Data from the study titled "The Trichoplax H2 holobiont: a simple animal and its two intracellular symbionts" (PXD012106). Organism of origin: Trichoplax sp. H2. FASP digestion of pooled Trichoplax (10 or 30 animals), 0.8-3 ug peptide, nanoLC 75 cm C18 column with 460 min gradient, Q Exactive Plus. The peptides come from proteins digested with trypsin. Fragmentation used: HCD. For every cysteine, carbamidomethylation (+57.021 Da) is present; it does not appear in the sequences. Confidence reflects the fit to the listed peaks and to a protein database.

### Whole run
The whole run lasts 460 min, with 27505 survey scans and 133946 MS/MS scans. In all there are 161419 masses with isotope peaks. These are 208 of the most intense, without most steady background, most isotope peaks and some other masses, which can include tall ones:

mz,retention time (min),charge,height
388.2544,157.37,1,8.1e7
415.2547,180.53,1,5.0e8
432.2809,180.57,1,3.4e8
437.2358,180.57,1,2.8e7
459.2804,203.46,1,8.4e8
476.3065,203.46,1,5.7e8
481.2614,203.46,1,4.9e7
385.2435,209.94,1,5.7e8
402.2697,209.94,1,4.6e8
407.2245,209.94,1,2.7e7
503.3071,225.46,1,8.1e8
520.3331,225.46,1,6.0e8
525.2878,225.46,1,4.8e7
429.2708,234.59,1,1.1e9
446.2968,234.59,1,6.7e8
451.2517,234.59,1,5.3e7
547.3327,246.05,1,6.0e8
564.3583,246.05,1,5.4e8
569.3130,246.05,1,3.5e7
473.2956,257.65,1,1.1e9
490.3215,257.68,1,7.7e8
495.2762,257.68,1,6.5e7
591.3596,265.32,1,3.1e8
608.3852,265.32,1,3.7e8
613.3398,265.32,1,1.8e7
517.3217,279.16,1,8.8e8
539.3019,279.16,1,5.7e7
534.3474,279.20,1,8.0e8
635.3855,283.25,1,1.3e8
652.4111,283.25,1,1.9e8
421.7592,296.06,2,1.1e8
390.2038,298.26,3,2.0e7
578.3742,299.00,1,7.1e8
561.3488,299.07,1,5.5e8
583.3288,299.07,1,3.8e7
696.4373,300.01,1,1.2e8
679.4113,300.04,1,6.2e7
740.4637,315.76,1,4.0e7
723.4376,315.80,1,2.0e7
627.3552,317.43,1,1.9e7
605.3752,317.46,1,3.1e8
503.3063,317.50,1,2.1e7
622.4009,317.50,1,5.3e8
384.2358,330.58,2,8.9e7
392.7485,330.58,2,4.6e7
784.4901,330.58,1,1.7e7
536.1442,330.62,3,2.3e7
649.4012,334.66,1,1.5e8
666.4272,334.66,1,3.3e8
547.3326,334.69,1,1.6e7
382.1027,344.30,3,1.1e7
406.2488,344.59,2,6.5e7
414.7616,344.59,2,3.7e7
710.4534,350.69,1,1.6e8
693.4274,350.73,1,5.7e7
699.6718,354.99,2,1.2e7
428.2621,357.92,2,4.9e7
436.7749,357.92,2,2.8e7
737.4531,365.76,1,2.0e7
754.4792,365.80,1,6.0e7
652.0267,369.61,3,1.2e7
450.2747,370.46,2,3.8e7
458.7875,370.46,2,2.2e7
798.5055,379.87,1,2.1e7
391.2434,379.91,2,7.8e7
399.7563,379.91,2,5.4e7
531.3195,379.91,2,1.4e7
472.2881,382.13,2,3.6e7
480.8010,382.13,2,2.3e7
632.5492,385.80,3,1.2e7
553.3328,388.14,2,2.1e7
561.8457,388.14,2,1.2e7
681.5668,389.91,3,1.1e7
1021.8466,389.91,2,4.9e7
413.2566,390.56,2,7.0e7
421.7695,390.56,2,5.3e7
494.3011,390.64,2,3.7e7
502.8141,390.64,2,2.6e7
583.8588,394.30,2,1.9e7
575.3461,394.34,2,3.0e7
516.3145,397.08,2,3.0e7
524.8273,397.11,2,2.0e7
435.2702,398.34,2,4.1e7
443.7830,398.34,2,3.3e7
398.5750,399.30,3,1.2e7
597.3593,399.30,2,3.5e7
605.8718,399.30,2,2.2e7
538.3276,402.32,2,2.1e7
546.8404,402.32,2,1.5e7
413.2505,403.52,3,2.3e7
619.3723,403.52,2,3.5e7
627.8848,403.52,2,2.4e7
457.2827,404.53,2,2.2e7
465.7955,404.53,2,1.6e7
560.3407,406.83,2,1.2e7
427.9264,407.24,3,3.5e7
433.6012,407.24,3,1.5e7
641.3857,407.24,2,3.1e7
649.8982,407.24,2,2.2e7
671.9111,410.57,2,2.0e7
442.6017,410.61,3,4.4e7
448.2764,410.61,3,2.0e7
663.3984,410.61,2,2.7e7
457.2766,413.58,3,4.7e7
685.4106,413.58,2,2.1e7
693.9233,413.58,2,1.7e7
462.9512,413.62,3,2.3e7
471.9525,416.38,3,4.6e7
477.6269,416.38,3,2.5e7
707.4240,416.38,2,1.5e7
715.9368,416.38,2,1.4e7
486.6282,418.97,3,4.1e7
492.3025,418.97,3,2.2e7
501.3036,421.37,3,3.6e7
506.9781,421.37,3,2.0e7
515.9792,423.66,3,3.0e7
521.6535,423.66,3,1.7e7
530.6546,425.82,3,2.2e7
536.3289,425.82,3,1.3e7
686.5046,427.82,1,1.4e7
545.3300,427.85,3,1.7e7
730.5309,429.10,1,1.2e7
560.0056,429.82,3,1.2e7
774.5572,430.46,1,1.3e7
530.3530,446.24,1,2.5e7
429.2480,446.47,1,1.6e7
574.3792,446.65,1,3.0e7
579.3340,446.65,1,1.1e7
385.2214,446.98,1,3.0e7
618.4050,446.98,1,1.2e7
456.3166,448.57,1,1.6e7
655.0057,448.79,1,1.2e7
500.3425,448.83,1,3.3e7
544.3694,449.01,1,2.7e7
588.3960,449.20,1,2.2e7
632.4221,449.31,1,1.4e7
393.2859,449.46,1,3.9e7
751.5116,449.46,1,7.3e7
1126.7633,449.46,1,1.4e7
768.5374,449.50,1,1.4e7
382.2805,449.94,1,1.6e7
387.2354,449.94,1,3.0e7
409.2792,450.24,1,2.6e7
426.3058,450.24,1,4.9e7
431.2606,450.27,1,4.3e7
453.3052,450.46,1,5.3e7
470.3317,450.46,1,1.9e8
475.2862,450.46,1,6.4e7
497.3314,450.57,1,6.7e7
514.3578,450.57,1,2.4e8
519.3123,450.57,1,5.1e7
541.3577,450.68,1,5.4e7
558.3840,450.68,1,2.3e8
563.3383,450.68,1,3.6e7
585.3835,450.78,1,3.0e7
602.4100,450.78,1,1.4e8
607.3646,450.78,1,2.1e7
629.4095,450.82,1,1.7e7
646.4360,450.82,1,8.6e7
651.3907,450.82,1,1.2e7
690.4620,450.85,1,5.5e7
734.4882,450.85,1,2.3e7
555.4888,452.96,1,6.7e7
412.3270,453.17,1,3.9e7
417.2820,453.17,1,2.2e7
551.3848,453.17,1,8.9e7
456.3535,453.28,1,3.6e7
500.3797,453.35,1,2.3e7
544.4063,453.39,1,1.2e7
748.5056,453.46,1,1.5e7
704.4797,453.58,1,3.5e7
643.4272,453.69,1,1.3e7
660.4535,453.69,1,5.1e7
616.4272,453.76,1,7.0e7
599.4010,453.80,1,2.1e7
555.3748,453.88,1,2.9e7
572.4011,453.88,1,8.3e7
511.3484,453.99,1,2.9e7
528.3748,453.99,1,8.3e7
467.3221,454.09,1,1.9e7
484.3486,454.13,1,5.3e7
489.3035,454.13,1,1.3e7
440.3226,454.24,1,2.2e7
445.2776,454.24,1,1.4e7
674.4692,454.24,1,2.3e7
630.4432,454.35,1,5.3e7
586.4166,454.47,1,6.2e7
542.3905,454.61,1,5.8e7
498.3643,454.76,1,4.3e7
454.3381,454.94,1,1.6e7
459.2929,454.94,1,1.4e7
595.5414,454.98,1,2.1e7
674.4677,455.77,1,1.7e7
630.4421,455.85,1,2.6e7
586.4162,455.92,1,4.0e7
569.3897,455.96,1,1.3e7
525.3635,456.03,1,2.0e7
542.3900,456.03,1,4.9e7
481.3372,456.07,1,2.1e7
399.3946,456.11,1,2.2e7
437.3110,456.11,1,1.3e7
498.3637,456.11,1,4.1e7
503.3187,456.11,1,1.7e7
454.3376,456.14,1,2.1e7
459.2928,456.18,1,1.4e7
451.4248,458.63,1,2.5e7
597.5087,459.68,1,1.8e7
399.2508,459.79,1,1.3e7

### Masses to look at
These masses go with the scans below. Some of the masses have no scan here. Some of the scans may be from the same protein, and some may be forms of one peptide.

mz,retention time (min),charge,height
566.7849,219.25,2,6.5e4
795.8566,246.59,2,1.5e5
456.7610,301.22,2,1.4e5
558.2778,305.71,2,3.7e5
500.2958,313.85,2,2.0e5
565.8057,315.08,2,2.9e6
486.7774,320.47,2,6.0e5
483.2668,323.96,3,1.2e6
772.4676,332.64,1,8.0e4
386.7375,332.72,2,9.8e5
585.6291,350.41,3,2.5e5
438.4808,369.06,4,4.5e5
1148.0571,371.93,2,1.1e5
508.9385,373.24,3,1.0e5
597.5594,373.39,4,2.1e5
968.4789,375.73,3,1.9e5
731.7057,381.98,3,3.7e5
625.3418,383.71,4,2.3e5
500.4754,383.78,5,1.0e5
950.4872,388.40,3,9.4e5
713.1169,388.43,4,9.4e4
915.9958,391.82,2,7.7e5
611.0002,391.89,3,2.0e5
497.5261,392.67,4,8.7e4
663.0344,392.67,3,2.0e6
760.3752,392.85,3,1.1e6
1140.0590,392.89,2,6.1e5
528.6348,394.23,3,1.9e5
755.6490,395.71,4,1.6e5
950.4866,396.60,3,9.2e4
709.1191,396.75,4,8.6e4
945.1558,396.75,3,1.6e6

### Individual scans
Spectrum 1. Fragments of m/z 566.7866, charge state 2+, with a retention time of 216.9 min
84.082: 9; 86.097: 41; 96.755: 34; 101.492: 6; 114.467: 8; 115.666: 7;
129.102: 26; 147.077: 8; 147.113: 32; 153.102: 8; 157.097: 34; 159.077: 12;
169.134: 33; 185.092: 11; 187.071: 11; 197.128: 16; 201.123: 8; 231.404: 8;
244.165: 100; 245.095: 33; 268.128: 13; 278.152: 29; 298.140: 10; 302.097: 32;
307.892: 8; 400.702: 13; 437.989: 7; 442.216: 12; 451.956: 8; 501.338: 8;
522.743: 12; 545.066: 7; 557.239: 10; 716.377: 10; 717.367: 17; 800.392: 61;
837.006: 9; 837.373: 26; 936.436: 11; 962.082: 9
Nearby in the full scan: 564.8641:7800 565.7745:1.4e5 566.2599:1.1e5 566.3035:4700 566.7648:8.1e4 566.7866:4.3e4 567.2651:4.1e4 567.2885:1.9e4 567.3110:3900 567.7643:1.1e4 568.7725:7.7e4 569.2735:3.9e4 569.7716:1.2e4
Fragment annotation: 84.082 (immonium K-NH3); 129.102 (y(1)-H2O); 147.113 (y(1)); 169.134 (a(2)); 197.128 (b(2)); 268.128 (y(5) 2+); 278.152 (y(2)); 837.373 (y(8)); 936.436 (y(9))
Sequence: VPVSQSAADMK (0.99)

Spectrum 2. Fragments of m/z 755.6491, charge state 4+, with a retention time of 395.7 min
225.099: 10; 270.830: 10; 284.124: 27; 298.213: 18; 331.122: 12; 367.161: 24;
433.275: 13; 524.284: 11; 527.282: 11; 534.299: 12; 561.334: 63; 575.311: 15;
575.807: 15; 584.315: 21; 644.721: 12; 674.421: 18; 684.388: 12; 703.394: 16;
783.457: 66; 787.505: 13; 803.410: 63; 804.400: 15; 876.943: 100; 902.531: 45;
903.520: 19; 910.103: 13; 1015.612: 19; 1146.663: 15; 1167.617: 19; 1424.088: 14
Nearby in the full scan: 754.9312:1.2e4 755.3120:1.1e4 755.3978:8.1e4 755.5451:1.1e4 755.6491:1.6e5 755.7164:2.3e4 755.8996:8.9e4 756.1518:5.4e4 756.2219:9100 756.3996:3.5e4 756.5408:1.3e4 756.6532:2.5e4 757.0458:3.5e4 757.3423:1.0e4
Fragment annotation: 284.124 (PAD internal); 298.213 (b(3)); 331.122 (SQD internal); 433.275 (y(4)); 561.334 (y(6)); 575.311 (b(11)-H2O 2+); 575.807 (b(11)-NH3 2+); 584.315 (b(11) 2+); 674.421 (y(7)); 684.388 (b(6)); 783.457 (b(7)); 787.505 (y(8)); 803.410 (y(15) 2+); 876.943 (y(16) 2+); 902.531 (y(9)); 1015.612 (y(10)); 1146.663 (y(11)); 1167.617 (b(11))
Sequence: ALLEKEVPADTVFSQDEMIDIIGATKGK at M+1 (0.90)

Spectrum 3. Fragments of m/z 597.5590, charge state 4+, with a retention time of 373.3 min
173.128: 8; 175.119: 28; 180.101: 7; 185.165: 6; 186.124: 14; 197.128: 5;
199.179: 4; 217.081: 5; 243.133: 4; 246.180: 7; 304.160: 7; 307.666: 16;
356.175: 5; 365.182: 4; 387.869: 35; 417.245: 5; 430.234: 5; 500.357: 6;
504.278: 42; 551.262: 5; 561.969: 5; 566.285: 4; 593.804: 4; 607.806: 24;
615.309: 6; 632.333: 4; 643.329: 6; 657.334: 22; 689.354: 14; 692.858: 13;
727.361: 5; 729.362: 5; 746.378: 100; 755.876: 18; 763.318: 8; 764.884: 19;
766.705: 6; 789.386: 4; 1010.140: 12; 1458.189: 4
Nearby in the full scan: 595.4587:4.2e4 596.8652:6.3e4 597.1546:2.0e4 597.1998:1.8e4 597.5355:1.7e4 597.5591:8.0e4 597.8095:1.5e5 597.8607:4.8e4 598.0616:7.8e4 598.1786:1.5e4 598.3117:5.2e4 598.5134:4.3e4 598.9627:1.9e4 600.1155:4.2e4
Fragment annotation: 175.119 (y(1)); 186.124 (b(2)); 243.133 (EL internal); 304.160 (y(2)); 307.666 (y(5)-H2O 2+); 365.182 (y(7)-NH3 2+); 417.245 (y(3)); 430.234 (y(8) 2+); 504.278 (y(4)); 551.262 (b(10) 2+); 607.806 (b(11) 2+); 615.309 (y(5)-NH3); 632.333 (y(5)); 657.334 (b(12) 2+); 689.354 (y(6)); 692.858 (b(13) 2+); 727.361 (b(14)-H2O 2+); 729.362 (y(7)-NH3); 746.378 (y(7)); 755.876 (b(15)-H2O 2+); 764.884 (b(15) 2+)
Sequence: GKTEEEARAELVASGIGGQSLER (0.99)

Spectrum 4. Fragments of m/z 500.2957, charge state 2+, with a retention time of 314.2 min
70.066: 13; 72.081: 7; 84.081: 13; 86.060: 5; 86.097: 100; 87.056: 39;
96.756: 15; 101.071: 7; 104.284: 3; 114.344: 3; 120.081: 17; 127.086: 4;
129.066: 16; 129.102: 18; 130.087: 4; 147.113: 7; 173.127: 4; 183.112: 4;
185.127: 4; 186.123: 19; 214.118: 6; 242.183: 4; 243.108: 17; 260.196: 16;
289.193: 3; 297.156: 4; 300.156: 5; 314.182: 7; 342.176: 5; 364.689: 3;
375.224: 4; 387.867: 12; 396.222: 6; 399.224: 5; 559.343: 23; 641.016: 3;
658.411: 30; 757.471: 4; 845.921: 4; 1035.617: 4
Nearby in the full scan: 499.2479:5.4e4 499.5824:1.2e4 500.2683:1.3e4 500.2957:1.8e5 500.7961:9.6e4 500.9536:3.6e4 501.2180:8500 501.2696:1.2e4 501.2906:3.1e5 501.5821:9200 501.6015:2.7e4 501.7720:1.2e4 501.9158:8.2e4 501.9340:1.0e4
Fragment annotation: 72.081 (immonium V); 84.081 (immonium K-NH3); 86.097 (immonium L/I); 87.056 (immonium N); 101.071 (a(2)); 129.066 (b(2)); 129.102 (y(1)-H2O); 130.087 (y(1)-NH3); 147.113 (y(1)); 185.127 (IA internal); 186.123 (NV-CO internal); 214.118 (NV internal); 243.108 (b(3)); 260.196 (y(2)); 300.156 (IAD internal); 314.182 (a(4)); 342.176 (b(4)); 375.224 (y(3)); 399.224 (VIAD internal); 559.343 (y(5)); 658.411 (y(6)); 757.471 (y(7))
Sequence: GANVVIADIK (0.99)

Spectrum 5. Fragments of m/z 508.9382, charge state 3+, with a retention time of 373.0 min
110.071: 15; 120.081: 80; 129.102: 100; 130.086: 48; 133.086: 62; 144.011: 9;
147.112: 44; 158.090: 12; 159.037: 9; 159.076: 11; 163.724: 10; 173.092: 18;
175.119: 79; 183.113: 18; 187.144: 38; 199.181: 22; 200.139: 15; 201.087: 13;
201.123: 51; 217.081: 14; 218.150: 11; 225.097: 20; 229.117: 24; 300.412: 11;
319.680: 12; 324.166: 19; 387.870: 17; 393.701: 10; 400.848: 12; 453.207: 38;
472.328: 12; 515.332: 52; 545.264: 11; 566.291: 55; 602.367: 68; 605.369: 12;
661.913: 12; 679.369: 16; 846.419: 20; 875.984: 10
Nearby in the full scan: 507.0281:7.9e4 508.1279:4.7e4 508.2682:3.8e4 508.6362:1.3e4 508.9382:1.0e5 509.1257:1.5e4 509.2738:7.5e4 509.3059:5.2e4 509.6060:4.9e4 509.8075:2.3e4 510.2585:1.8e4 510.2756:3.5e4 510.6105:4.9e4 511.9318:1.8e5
Fragment annotation: 110.071 (immonium H); 158.090 (y(1)-NH3); 175.119 (y(1)); 225.097 (b(2)); 324.166 (b(3)); 453.207 (b(4)); 515.332 (y(4)); 566.291 (b(5)); 602.367 (y(5)); 679.369 (b(6)); 846.419 (y(7))
Sequence: SHVEIIDESLNLR (0.99)

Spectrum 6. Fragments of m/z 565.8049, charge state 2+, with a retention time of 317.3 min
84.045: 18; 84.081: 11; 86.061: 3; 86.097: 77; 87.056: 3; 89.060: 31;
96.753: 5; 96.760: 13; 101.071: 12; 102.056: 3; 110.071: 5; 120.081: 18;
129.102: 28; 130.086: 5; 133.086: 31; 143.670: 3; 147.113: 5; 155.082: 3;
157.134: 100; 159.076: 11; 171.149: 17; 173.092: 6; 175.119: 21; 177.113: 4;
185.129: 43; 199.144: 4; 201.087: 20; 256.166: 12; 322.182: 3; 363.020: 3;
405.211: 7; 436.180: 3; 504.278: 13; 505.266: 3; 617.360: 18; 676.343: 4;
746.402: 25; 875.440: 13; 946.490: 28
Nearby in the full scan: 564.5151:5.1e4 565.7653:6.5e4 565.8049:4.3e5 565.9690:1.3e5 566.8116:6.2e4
Fragment annotation: 84.045 (immonium E-H2O); 86.097 (immonium L/I); 102.056 (immonium E); 157.134 (a(2)); 173.092 (AE-CO internal); 175.119 (y(1)); 185.129 (b(2)); 201.087 (AE internal); 256.166 (b(3)); 405.211 (y(3)); 504.278 (y(4)); 617.360 (y(5)); 746.402 (y(6)); 875.440 (y(7)); 946.490 (y(8))
Sequence: AIAEELVTER (0.99)

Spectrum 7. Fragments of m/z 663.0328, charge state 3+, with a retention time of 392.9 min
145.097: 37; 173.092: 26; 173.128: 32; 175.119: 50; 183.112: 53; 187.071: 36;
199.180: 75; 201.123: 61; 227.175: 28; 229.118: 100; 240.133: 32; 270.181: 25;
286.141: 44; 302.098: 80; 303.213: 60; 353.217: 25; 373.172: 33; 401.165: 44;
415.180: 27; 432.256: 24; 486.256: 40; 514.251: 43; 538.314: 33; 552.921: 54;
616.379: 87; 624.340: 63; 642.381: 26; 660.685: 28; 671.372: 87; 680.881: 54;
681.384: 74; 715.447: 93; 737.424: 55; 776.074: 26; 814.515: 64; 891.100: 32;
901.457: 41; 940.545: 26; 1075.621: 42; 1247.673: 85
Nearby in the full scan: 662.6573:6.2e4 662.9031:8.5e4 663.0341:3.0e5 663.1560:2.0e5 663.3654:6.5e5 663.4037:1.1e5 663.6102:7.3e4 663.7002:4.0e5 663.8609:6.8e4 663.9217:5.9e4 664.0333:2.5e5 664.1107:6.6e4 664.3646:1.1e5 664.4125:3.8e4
Fragment annotation: 175.119 (y(1)); 187.071 (EG internal); 199.180 (II-CO internal); 201.123 (a(2)); 227.175 (II internal); 229.118 (b(2)); 270.181 (GVI internal); 286.141 (EGV internal); 302.098 (DEG internal); 303.213 (y(2)); 401.165 (DEGV internal); 415.180 (b(4)); 432.256 (y(3)); 486.256 (a(5)); 514.251 (b(5)); 538.314 (y(10) 2+); 616.379 (y(5)); 624.340 (y(12) 2+); 680.881 (y(13) 2+); 681.384 (y(13) 2+ iso1); 715.447 (y(6)); 737.424 (y(14) 2+); 814.515 (y(7)); 1075.621 (y(10)); 1247.673 (y(12))
Sequence: LDEGVIIGDGGFVVALEKR (0.99)

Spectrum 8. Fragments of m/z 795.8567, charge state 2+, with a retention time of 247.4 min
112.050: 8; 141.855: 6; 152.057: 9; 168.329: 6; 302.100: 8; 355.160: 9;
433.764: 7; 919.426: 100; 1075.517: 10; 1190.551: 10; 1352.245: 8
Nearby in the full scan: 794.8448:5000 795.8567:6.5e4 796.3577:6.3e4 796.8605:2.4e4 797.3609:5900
Fragment annotation: 302.100 (b(3)); 919.426 (y(8)); 1075.517 (y(10)); 1190.551 (y(11))
Sequence: EGDVDGVPTSECAVR (0.90)

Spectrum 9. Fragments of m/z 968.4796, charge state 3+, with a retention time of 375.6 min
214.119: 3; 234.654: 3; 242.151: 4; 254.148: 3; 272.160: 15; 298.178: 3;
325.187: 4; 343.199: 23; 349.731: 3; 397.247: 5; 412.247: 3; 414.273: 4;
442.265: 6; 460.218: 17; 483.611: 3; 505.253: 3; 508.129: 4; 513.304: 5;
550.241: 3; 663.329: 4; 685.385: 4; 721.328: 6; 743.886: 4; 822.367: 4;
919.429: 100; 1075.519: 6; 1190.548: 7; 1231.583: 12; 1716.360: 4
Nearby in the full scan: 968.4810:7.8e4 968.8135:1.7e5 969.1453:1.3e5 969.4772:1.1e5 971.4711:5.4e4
Against scan 8, this peptide measures about 1312.72 Da heavier. Shared peaks include scan 8's y(8), y(10) and y(11).
Fragment annotation: 242.151 (GLA internal); 254.148 (b(3)-H2O); 272.160 (b(3)); 298.178 (VPT internal); 325.187 (b(4)-H2O); 343.199 (b(4)); 414.273 (a(5)); 442.265 (b(5)); 460.218 (y(8) 2+); 505.253 (y(4)); 513.304 (b(6)); 685.385 (b(8)); 721.328 (y(6)); 822.367 (y(7)); 919.429 (y(8)); 1075.519 (y(10)); 1190.548 (y(11)); 1231.583 (y(23) 2+)
Sequence: TGLAVAATLCINKEGDVDGVPTSECAVR (0.90)

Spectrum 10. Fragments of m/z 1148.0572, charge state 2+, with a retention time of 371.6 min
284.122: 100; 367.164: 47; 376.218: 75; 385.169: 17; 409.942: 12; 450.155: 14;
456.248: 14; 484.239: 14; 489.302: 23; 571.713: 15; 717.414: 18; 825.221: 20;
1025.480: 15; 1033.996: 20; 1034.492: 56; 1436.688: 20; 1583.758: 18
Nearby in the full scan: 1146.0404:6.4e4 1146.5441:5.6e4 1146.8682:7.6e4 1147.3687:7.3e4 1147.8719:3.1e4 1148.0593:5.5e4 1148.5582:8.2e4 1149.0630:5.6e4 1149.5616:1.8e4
Fragment annotation: 284.122 (PAD internal); 376.218 (y(4)); 385.169 (PADT internal); 484.239 (PADTV internal); 489.302 (y(5)); 717.414 (y(7)); 1025.480 (y(19)-NH3 2+); 1033.996 (y(19) 2+); 1436.688 (y(13)); 1583.758 (y(14))
Sequence: EVPADTVFSQDEM(+15.99)IDIIGATK (0.90)

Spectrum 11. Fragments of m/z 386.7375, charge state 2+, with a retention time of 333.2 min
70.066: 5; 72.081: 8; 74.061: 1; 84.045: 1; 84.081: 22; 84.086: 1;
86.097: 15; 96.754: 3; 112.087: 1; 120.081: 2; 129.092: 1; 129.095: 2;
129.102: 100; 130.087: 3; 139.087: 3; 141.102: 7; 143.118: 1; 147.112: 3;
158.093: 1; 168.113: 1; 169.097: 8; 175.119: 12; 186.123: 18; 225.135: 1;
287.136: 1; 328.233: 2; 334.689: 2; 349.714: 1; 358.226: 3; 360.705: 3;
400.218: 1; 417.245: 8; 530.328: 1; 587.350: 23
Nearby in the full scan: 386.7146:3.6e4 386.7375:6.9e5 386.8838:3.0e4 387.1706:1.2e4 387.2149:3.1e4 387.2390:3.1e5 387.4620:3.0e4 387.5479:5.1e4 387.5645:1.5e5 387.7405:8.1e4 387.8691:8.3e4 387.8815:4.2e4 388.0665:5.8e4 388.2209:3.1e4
Fragment annotation: 84.045 (immonium E-H2O); 84.081 (immonium K-NH3); 86.097 (immonium L/I); 112.087 (immonium R-NH3); 158.093 (y(1)-NH3); 168.113 (b(2)-H2O); 169.097 (b(2)-NH3); 175.119 (y(1)); 186.123 (b(2)); 225.135 (b(3)-H2O); 287.136 (y(2)-NH3); 349.714 (y(6)-NH3 2+); 358.226 (y(6) 2+); 400.218 (y(3)-NH3); 417.245 (y(3)); 530.328 (y(4)); 587.350 (y(5))
Sequence: GKGILER (0.99)

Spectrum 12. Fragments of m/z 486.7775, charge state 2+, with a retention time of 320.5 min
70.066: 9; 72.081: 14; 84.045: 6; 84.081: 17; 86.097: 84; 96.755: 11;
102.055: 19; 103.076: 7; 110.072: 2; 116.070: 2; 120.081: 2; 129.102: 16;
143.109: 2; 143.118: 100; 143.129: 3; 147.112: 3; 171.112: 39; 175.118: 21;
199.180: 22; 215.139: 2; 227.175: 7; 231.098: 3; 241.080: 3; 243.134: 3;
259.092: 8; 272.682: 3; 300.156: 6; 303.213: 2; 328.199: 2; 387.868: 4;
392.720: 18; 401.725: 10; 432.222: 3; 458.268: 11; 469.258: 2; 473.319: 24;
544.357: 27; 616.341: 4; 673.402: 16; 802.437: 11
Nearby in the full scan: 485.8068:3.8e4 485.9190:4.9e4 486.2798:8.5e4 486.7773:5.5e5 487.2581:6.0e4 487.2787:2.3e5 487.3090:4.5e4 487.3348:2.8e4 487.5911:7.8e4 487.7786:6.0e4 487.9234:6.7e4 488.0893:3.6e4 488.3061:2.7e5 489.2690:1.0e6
Fragment annotation: 84.045 (immonium E-H2O); 84.081 (immonium K-NH3); 86.097 (immonium L/I); 102.055 (immonium E); 143.118 (a(2)); 171.112 (b(2)); 175.118 (y(1)); 215.139 (LE-CO internal); 231.098 (EE-CO internal); 241.080 (EE-H2O internal); 243.134 (LE internal); 259.092 (EE internal); 272.682 (y(5) 2+); 300.156 (b(3)); 303.213 (y(2)); 328.199 (y(6)-H2O 2+); 392.720 (y(7)-H2O 2+); 401.725 (y(7) 2+); 458.268 (y(8) 2+); 473.319 (y(4)); 544.357 (y(5)); 673.402 (y(6)); 802.437 (y(7))
Sequence: GLEEAGLKR (0.99)

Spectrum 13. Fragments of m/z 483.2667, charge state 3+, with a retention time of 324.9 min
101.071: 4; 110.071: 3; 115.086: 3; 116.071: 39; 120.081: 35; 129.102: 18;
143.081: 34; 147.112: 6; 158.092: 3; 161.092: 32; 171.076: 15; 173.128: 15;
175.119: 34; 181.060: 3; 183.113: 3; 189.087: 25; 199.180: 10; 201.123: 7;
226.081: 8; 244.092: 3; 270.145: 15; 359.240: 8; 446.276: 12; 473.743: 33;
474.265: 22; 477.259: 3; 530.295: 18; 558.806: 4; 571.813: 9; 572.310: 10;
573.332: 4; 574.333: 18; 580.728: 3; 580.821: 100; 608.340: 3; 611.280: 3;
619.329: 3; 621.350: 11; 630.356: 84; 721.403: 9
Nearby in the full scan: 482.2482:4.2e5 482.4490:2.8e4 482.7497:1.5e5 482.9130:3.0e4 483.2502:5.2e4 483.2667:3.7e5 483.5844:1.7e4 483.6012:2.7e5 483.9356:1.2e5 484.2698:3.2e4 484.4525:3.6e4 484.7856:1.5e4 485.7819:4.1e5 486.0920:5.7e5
Fragment annotation: 101.071 (immonium Q); 158.092 (y(1)-NH3); 161.092 (a(2)); 171.076 (b(2)-H2O); 173.128 (TV-CO internal); 175.119 (y(1)); 183.113 (TV-H2O internal); 189.087 (b(2)); 201.123 (TV internal); 270.145 (b(3)-H2O); 446.276 (y(4)); 477.259 (precursor-H2O 3+); 530.295 (y(9) 2+); 571.813 (y(10)-H2O 2+); 572.310 (y(10)-NH3 2+); 574.333 (y(5)); 580.821 (y(10) 2+); 621.350 (y(11)-H2O 2+); 630.356 (y(11) 2+)
Sequence: STVTSREIQTAVR (0.99)

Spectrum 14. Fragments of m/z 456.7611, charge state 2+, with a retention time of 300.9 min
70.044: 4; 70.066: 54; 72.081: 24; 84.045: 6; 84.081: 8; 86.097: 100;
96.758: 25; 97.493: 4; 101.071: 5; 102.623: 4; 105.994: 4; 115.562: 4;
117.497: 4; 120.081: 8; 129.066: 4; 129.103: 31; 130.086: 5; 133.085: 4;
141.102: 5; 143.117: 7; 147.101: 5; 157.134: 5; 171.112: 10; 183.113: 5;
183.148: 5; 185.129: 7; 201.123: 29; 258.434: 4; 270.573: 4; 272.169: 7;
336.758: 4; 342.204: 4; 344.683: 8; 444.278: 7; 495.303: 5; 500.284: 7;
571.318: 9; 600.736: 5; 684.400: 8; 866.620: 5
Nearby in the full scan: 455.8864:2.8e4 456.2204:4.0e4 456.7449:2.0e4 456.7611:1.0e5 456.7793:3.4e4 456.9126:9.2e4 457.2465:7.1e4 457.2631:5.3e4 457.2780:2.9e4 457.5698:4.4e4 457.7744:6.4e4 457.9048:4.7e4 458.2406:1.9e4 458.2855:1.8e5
Fragment annotation: 70.066 (immonium P); 72.081 (immonium V); 84.045 (immonium E-H2O); 86.097 (immonium L/I); 157.134 (LA-CO internal); 185.129 (LA internal); 201.123 (a(2)); 272.169 (y(2)); 342.204 (b(3)); 500.284 (y(4)); 571.318 (y(5)); 684.400 (y(6))
Sequence: EVLAEVPR (0.95)

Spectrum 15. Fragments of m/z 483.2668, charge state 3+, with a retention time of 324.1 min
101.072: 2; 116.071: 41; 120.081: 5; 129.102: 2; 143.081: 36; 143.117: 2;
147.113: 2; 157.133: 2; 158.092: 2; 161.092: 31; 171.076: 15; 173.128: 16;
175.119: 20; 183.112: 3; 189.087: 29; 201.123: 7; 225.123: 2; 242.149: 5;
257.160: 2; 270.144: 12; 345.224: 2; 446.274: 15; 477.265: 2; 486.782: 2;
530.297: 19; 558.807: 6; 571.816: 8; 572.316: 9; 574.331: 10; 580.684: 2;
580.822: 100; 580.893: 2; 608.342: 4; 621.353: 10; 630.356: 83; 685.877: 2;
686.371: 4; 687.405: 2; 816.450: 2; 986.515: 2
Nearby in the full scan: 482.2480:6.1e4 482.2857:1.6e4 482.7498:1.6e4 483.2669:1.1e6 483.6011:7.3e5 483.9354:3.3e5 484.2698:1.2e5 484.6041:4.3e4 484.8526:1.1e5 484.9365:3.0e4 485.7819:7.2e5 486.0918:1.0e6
The same precursor as scan 13. The peaks in common include that scan's b(2), y(1), y(4), y(5), y(9) 2+, y(10) 2+ and y(11) 2+.
Fragment annotation: 101.072 (immonium Q); 158.092 (y(1)-NH3); 161.092 (a(2)); 171.076 (b(2)-H2O); 173.128 (TV-CO internal); 175.119 (y(1)); 183.112 (TV-H2O internal); 189.087 (b(2)); 201.123 (TV internal); 242.149 (IQ internal); 257.160 (y(2)-NH3); 270.144 (b(3)-H2O); 345.224 (y(3)); 446.274 (y(4)); 477.265 (precursor-H2O 3+); 486.782 (y(8) 2+); 530.297 (y(9) 2+); 571.816 (y(10)-H2O 2+); 572.316 (y(10)-H2O 2+ iso1); 574.331 (y(5)); 580.822 (y(10) 2+); 621.353 (y(11)-H2O 2+); 630.356 (y(11) 2+); 816.450 (y(7))
Sequence: STVTSREIQTAVR (0.99)

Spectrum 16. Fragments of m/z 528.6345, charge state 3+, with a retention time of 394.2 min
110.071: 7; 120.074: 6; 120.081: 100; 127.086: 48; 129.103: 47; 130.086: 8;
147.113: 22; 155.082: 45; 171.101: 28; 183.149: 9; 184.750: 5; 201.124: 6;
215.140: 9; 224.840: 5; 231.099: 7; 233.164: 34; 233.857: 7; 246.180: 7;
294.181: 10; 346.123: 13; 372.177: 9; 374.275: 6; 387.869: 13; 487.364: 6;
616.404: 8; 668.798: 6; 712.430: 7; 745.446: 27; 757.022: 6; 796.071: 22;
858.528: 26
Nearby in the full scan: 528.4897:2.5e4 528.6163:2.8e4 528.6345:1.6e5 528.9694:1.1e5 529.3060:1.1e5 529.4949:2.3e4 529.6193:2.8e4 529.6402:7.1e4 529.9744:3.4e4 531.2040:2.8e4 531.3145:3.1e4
Fragment annotation: 127.086 (a(2)); 129.103 (y(1)-H2O); 130.086 (y(1)-NH3); 147.113 (y(1)); 155.082 (b(2)); 246.180 (y(2)); 346.123 (TED internal); 372.177 (LEE internal); 374.275 (y(3)); 487.364 (y(4)); 616.404 (y(5)); 745.446 (y(6)); 858.528 (y(7))
Sequence: GPLTEDILEEIKVK (0.99)

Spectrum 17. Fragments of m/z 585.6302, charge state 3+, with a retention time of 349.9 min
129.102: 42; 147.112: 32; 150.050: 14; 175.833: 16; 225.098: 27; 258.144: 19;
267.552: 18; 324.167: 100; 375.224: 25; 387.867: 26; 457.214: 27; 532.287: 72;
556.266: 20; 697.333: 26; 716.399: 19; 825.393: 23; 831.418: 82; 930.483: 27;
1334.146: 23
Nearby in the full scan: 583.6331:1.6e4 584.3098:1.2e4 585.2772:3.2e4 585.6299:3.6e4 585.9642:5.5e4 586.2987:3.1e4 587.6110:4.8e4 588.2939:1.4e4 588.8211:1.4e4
Fragment annotation: 129.102 (y(1)-H2O); 147.112 (y(1)); 225.098 (b(2)); 258.144 (y(2)-H2O); 324.167 (b(3)); 375.224 (y(3)); 697.333 (b(6)); 716.399 (y(7)); 825.393 (b(7)); 831.418 (y(8)); 930.483 (y(9))
Sequence: SHVMEIQVN(+0.98)GGNIVEK (0.90)

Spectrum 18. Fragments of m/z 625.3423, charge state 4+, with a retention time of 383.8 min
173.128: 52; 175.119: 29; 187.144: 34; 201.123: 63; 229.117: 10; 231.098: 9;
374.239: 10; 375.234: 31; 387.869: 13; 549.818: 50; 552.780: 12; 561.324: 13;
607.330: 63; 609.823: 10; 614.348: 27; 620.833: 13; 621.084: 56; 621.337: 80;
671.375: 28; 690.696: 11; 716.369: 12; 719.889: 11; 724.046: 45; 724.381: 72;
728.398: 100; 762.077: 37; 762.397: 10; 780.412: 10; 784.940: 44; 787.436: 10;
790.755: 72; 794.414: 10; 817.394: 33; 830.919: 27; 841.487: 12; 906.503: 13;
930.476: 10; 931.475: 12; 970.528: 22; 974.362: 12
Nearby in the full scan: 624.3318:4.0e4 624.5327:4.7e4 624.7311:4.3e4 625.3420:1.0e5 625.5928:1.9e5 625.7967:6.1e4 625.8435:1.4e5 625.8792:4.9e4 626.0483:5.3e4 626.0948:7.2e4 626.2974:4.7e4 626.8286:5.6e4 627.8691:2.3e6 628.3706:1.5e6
Fragment annotation: 173.128 (SI-CO internal); 175.119 (y(1)); 201.123 (SI internal); 229.117 (DI internal); 231.098 (TE internal); 375.234 (y(3)); 549.818 (y(9) 2+); 561.324 (y(14) 3+); 607.330 (y(10) 2+); 620.833 (precursor-H2O 4+); 621.084 (precursor-NH3 4+); 621.337 (precursor-NH3 4+ iso1); 671.375 (y(11) 2+); 719.889 (y(12)-NH3 2+); 724.046 (y(18) 3+); 724.381 (y(18) 3+ iso1); 728.398 (y(12) 2+); 784.940 (y(13) 2+); 790.755 (y(20) 3+); 817.394 (b(7)); 841.487 (y(14) 2+); 930.476 (b(8)); 931.475 (b(8) iso1); 970.528 (y(16) 2+)
Sequence: KSITEEELLNKDIIRPEDVTR (0.99)

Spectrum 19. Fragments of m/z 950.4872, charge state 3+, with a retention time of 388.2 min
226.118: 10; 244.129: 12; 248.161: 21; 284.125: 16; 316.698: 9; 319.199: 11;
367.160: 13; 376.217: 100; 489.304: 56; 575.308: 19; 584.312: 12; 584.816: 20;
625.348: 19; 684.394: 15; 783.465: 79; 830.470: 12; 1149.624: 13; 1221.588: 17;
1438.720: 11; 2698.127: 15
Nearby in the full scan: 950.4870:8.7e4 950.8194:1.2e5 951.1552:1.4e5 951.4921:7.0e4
Fragment annotation: 248.161 (y(2)); 284.125 (PAD internal); 319.199 (y(3)); 376.217 (y(4)); 489.304 (y(5)); 575.308 (b(11)-H2O 2+); 584.312 (b(11) 2+); 625.348 (b(12)-NH3 2+); 684.394 (b(6)); 783.465 (b(7)); 1149.624 (b(11)-H2O); 1221.588 (y(11))
Sequence: ALLEKEVPADTVFSQDEM(+15.99)IDIIGATK (0.90)

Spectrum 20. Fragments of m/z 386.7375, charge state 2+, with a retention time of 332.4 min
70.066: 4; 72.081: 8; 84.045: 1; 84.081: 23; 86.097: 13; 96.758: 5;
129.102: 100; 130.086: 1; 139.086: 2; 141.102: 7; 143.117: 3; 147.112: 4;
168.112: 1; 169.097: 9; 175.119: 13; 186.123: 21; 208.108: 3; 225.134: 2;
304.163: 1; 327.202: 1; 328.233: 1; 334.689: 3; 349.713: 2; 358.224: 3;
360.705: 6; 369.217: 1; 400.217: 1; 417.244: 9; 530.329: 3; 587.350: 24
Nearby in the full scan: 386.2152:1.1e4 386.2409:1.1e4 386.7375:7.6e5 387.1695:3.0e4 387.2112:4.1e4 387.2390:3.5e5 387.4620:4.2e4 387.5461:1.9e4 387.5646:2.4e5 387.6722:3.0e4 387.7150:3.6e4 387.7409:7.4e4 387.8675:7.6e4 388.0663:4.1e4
Same precursor as scan 11. Recurring here: scan 11's b(2), y(1), y(3), y(4), y(5) and y(6) 2+.
Fragment annotation: 84.045 (immonium E-H2O); 84.081 (immonium K-NH3); 86.097 (immonium L/I); 168.112 (b(2)-H2O); 169.097 (b(2)-NH3); 175.119 (y(1)); 186.123 (b(2)); 225.134 (b(3)-H2O); 304.163 (y(2)); 349.713 (y(6)-NH3 2+); 358.224 (y(6) 2+); 400.217 (y(3)-NH3); 417.244 (y(3)); 530.329 (y(4)); 587.350 (y(5))
Sequence: GKGILER (0.99)

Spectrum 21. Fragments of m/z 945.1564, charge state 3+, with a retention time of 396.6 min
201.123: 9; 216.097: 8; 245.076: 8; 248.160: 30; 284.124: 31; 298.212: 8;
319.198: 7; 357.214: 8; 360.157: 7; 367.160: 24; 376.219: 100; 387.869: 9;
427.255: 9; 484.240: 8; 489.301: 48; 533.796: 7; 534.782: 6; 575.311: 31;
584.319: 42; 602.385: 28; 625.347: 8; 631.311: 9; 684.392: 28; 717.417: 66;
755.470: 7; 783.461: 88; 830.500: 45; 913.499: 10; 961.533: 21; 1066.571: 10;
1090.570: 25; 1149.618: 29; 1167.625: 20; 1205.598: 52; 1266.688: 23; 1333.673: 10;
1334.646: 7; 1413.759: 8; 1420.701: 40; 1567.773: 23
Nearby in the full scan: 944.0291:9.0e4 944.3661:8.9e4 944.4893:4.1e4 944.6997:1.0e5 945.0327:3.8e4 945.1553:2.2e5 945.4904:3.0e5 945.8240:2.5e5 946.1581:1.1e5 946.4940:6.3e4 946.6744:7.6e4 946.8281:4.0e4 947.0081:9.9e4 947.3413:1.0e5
Compared with scan 19, this peptide measures about 15.99 Da lighter. Shared peaks include that scan's b(6), b(7), b(11) 2+, y(2), y(3), y(4) and y(5). Shifted by that mass: scan 19's y(11) to 1205.598.
Fragment annotation: 201.123 (TV internal); 216.097 (SQ internal); 245.076 (DE internal); 248.160 (y(2)); 284.124 (PAD internal); 298.212 (b(3)); 319.198 (y(3)); 357.214 (KEV internal); 360.157 (MID internal); 376.219 (y(4)); 427.255 (b(4)); 484.240 (PADTV internal); 489.301 (y(5)); 533.796 (b(10) 2+); 575.311 (b(11)-H2O 2+); 584.319 (b(11) 2+); 602.385 (y(6)); 625.347 (b(12)-NH3 2+); 631.311 (PADTVF internal); 684.392 (b(6)); 717.417 (y(7)); 755.470 (a(7)); 783.461 (b(7)); 830.500 (y(8)); 961.533 (y(9)); 1066.571 (b(10)); 1090.570 (y(10)); 1149.618 (b(11)-H2O); 1167.625 (b(11)); 1205.598 (y(11)); 1266.688 (b(12)); 1333.673 (y(12)); 1413.759 (b(13)); 1420.701 (y(13)); 1567.773 (y(14))
Sequence: ALLEKEVPADTVFSQDEMIDIIGATK (0.99)

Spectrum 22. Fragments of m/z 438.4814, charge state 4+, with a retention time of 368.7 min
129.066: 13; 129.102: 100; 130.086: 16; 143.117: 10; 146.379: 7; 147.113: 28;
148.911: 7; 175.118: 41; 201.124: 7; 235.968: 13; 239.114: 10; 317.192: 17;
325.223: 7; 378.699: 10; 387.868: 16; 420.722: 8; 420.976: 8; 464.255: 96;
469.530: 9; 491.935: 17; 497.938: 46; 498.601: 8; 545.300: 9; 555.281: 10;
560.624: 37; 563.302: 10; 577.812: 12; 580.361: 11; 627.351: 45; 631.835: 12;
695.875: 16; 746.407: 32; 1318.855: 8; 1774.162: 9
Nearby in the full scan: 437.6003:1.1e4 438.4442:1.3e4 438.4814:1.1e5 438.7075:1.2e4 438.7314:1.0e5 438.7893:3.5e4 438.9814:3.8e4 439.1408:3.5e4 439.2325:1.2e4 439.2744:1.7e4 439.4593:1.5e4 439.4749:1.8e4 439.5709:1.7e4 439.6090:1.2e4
Fragment annotation: 129.066 (b(2)); 129.102 (y(1)-H2O); 130.086 (y(1)-NH3); 147.113 (y(1)); 239.114 (TH internal); 378.699 (y(7) 2+); 420.722 (y(15) 4+); 420.976 (y(15) 4+ iso1); 464.255 (y(12) 3+); 497.938 (y(13) 3+); 560.624 (y(15) 3+); 577.812 (y(10) 2+); 627.351 (y(11) 2+); 695.875 (y(12) 2+); 746.407 (y(13) 2+)
Sequence: AGMTHVLREPDRPGSK (0.99)

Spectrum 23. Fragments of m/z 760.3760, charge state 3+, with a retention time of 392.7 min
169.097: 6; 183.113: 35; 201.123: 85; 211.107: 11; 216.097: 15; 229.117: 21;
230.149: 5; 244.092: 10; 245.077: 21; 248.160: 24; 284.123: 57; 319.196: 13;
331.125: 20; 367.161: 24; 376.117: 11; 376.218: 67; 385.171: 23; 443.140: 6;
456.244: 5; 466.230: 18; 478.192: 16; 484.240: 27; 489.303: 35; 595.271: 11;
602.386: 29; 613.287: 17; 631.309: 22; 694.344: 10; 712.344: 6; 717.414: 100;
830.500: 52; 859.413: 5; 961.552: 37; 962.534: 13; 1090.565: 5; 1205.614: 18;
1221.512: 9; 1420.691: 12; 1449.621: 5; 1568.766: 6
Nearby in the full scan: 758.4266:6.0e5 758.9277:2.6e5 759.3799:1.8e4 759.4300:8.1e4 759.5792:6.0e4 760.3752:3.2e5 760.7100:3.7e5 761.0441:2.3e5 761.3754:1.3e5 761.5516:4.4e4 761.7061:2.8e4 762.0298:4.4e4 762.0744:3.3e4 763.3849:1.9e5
Relative to scan 10, this peptide measures about 15.99 Da lighter. Recurring here: scan 10's y(4), y(5) and y(7). Shifted by that mass: that scan's y(13) to 1420.691.
Fragment annotation: 169.097 (PA internal); 201.123 (a(2)); 211.107 (b(2)-H2O); 216.097 (SQ internal); 229.117 (b(2)); 230.149 (y(2)-H2O); 244.092 (QD internal); 245.077 (DE internal); 248.160 (y(2)); 284.123 (PAD internal); 319.196 (y(3)); 331.125 (SQD internal); 376.117 (DEM internal); 376.218 (y(4)); 385.171 (PADT internal); 478.192 (FSQD internal); 484.240 (PADTV internal); 489.303 (y(5)); 595.271 (b(6)-H2O); 602.386 (y(6)); 613.287 (b(6)); 631.309 (PADTVF internal); 694.344 (b(7)-H2O); 712.344 (b(7)); 717.414 (y(7)); 830.500 (y(8)); 859.413 (b(8)); 961.552 (y(9)); 1090.565 (y(10)); 1205.614 (y(11)); 1420.691 (y(13)); 1449.621 (b(13))
Sequence: EVPADTVFSQDEMIDIIGATK (0.99)

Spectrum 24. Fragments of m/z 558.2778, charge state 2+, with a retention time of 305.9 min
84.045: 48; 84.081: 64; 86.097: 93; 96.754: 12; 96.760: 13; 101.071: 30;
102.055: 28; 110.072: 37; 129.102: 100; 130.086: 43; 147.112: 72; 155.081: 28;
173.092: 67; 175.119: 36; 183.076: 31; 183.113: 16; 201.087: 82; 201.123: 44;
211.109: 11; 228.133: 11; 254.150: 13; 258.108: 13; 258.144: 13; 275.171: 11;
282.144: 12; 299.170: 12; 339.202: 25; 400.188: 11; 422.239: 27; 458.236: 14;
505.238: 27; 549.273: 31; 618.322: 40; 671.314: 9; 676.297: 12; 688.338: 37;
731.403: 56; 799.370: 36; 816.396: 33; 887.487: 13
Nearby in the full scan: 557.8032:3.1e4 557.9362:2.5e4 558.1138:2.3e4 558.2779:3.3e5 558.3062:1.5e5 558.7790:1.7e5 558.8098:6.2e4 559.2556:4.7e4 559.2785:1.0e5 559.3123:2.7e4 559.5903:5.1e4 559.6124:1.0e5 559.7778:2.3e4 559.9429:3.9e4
Fragment annotation: 84.045 (immonium E-H2O); 84.081 (immonium K-NH3); 101.071 (immonium Q); 102.055 (a(1)); 110.072 (immonium H); 129.102 (y(1)-H2O); 130.086 (y(1)-NH3); 147.112 (y(1)); 173.092 (a(2)); 183.076 (b(2)-H2O); 201.087 (b(2)); 228.133 (VQ internal); 258.108 (QE internal); 258.144 (y(2)-NH3); 275.171 (y(2)); 282.144 (b(3)-H2O); 299.170 (AVQ internal); 400.188 (y(6)-NH3 2+); 422.239 (y(3)); 458.236 (y(7) 2+); 549.273 (precursor-H2O 2+); 671.314 (y(5)-NH3); 676.297 (b(6)-H2O); 688.338 (y(5)); 799.370 (y(6)-NH3); 816.396 (y(6))
Sequence: EAVQEHFQK (0.99)

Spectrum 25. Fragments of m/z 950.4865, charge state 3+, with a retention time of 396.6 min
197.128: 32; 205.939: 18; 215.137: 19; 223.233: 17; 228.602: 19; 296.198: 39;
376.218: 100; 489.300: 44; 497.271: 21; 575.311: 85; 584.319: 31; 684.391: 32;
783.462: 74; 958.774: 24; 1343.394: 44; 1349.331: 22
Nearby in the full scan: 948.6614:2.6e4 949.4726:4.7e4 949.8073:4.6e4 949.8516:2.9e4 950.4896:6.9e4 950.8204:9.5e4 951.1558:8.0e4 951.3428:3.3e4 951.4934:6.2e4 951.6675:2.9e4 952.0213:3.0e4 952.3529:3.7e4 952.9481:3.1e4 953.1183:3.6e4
The same precursor as scan 19, but 8 min later. Shared peaks include scan 19's b(6), b(7), b(11) 2+, y(4) and y(5).
Fragment annotation: 197.128 (VP internal); 376.218 (y(4)); 489.300 (y(5)); 575.311 (b(11)-H2O 2+); 584.319 (b(11) 2+); 684.391 (b(6)); 783.462 (b(7))
Sequence: ALLEKEVPADTVFSQDEM(+15.99)IDIIGATK (0.60); or something unlisted (0.40)

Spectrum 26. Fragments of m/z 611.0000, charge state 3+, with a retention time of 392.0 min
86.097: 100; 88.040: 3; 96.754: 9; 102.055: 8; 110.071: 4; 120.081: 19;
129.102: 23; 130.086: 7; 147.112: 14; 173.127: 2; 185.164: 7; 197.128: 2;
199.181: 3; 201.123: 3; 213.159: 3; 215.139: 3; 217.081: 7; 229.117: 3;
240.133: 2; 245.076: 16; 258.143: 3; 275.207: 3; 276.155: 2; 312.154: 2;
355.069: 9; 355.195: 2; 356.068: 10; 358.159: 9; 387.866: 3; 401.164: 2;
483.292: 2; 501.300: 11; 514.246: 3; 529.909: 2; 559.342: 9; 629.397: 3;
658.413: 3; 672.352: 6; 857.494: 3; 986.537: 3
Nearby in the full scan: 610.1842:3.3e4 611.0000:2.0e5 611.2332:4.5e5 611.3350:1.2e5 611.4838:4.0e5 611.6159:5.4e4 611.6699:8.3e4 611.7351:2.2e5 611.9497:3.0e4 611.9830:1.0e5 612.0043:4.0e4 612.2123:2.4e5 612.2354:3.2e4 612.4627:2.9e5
Against scan 7, the neutral mass is about 156.10 Da lighter. Recurring here: scan 7's b(2) and b(5). Shifted by that mass: scan 7's y(2) to 147.112 (y(1) here), y(3) to 276.155 (y(2) here), y(6) to 559.342 (y(5) here), y(7) to 658.413 (y(6) here).
Fragment annotation: 86.097 (immonium L/I); 88.040 (immonium D); 102.055 (immonium E); 120.081 (immonium F); 129.102 (y(1)-H2O); 130.086 (y(1)-NH3); 147.112 (y(1)); 185.164 (VI-CO internal); 201.123 (a(2)); 213.159 (VI internal); 217.081 (DE-CO internal); 229.117 (b(2)); 245.076 (DE internal); 258.143 (y(2)-H2O); 276.155 (y(2)); 358.159 (b(3)); 401.164 (DEGV internal); 514.246 (b(5)); 559.342 (y(5)); 658.413 (y(6))
Sequence: LDEGVIIGDGGFVVALEK (0.90)

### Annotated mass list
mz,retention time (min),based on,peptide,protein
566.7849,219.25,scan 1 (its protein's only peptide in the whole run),VPVSQSAADMK,Guanine nucleotide-binding protein subunit gamma (B3RMM7) (rests on one peptide)
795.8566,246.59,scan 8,EGDVDGVPTSECAVR,Hcy-binding domain-containing protein (B3RR63)
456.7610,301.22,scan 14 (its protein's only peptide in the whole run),EVLAEVPR,C2 domain-containing protein (B3SD96) (rests on one peptide)
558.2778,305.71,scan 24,EAVQEHFQK,Hcy-binding domain-containing protein (B3RR63)
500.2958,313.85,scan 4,GANVVIADIK,15-hydroxyprostaglandin dehydrogenase [NAD(+)] (B3RVX9)
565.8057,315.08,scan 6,AIAEELVTER,Hcy-binding domain-containing protein (B3RR63)
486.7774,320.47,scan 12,GLEEAGLKR,Hcy-binding domain-containing protein (B3RR63)
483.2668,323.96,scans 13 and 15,STVTSREIQTAVR,Histone H2B (B3S2I2)
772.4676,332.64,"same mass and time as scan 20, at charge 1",GKGILER,Hcy-binding domain-containing protein (B3RR63)
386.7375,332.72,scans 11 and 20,GKGILER,Hcy-binding domain-containing protein (B3RR63)
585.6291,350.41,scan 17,SHVMEIQVN(+0.98)GGNIVEK,60S ribosomal protein L3 (B3RMI6)
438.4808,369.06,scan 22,AGMTHVLREPDRPGSK,60S ribosomal protein L3 (B3RMI6)
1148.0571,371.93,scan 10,EVPADTVFSQDEM(+15.99)IDIIGATK,60S ribosomal protein L3 (B3RMI6)
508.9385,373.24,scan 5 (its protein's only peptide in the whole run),SHVEIIDESLNLR,C2 DOCK-type domain-containing protein (B3RWX8) (rests on one peptide)
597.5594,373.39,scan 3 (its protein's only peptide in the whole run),GKTEEEARAELVASGIGGQSLER,Glucose-6-phosphate isomerase (B3RJ35) (rests on one peptide)
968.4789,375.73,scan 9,TGLAVAATLCINKEGDVDGVPTSECAVR,Hcy-binding domain-containing protein (B3RR63)
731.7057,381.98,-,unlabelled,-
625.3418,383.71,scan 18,KSITEEELLNKDIIRPEDVTR,GMP phosphodiesterase delta subunit domain-containing protein (B3S1X7)
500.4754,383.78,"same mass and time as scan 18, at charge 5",KSITEEELLNKDIIRPEDVTR,GMP phosphodiesterase delta subunit domain-containing protein (B3S1X7)
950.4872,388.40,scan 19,ALLEKEVPADTVFSQDEM(+15.99)IDIIGATK,60S ribosomal protein L3 (B3RMI6)
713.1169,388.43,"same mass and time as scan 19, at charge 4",ALLEKEVPADTVFSQDEM(+15.99)IDIIGATK,60S ribosomal protein L3 (B3RMI6)
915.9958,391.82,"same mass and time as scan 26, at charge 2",LDEGVIIGDGGFVVALEK,Hcy-binding domain-containing protein (B3RR63)
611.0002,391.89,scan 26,LDEGVIIGDGGFVVALEK,Hcy-binding domain-containing protein (B3RR63)
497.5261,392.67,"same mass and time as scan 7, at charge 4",LDEGVIIGDGGFVVALEKR,Hcy-binding domain-containing protein (B3RR63)
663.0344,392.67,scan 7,LDEGVIIGDGGFVVALEKR,Hcy-binding domain-containing protein (B3RR63)
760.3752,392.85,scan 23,EVPADTVFSQDEMIDIIGATK,60S ribosomal protein L3 (B3RMI6)
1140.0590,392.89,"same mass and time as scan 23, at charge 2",EVPADTVFSQDEMIDIIGATK,60S ribosomal protein L3 (B3RMI6)
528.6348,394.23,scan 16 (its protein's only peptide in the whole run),GPLTEDILEEIKVK,Actin-related protein 10 (B3S6D4) (rests on one peptide)
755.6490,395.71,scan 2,ALLEKEVPADTVFSQDEMIDIIGATKGK at M+1,60S ribosomal protein L3 (B3RMI6)
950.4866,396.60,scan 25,ALLEKEVPADTVFSQDEM(+15.99)IDIIGATK (uncertain),"60S ribosomal protein L3 (B3RMI6), if the peptide is right"
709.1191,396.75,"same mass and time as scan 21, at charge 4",ALLEKEVPADTVFSQDEMIDIIGATK,60S ribosomal protein L3 (B3RMI6)
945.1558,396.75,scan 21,ALLEKEVPADTVFSQDEMIDIIGATK,60S ribosomal protein L3 (B3RMI6)

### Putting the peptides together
- Scans 2, 10, 17, 19, 21, 22 and 23: 5 peptides of 60S ribosomal protein L3 (TRIADDRAFT_63703, B3RMI6, Trichoplax adhaerens). These scans cover residues 57-72, 184-199 and 205-232 of its 399 residues. Scan 25 may belong here too.
- Scans 6, 7, 8, 9, 11, 12, 20, 24 and 26: 8 peptides of Hcy-binding domain-containing protein (TRIADDRAFT_63717, B3RR63, Trichoplax adhaerens). These scans cover residues 2-27, 125-133, 167-194, 224-232 and 299-308 of its 368 residues.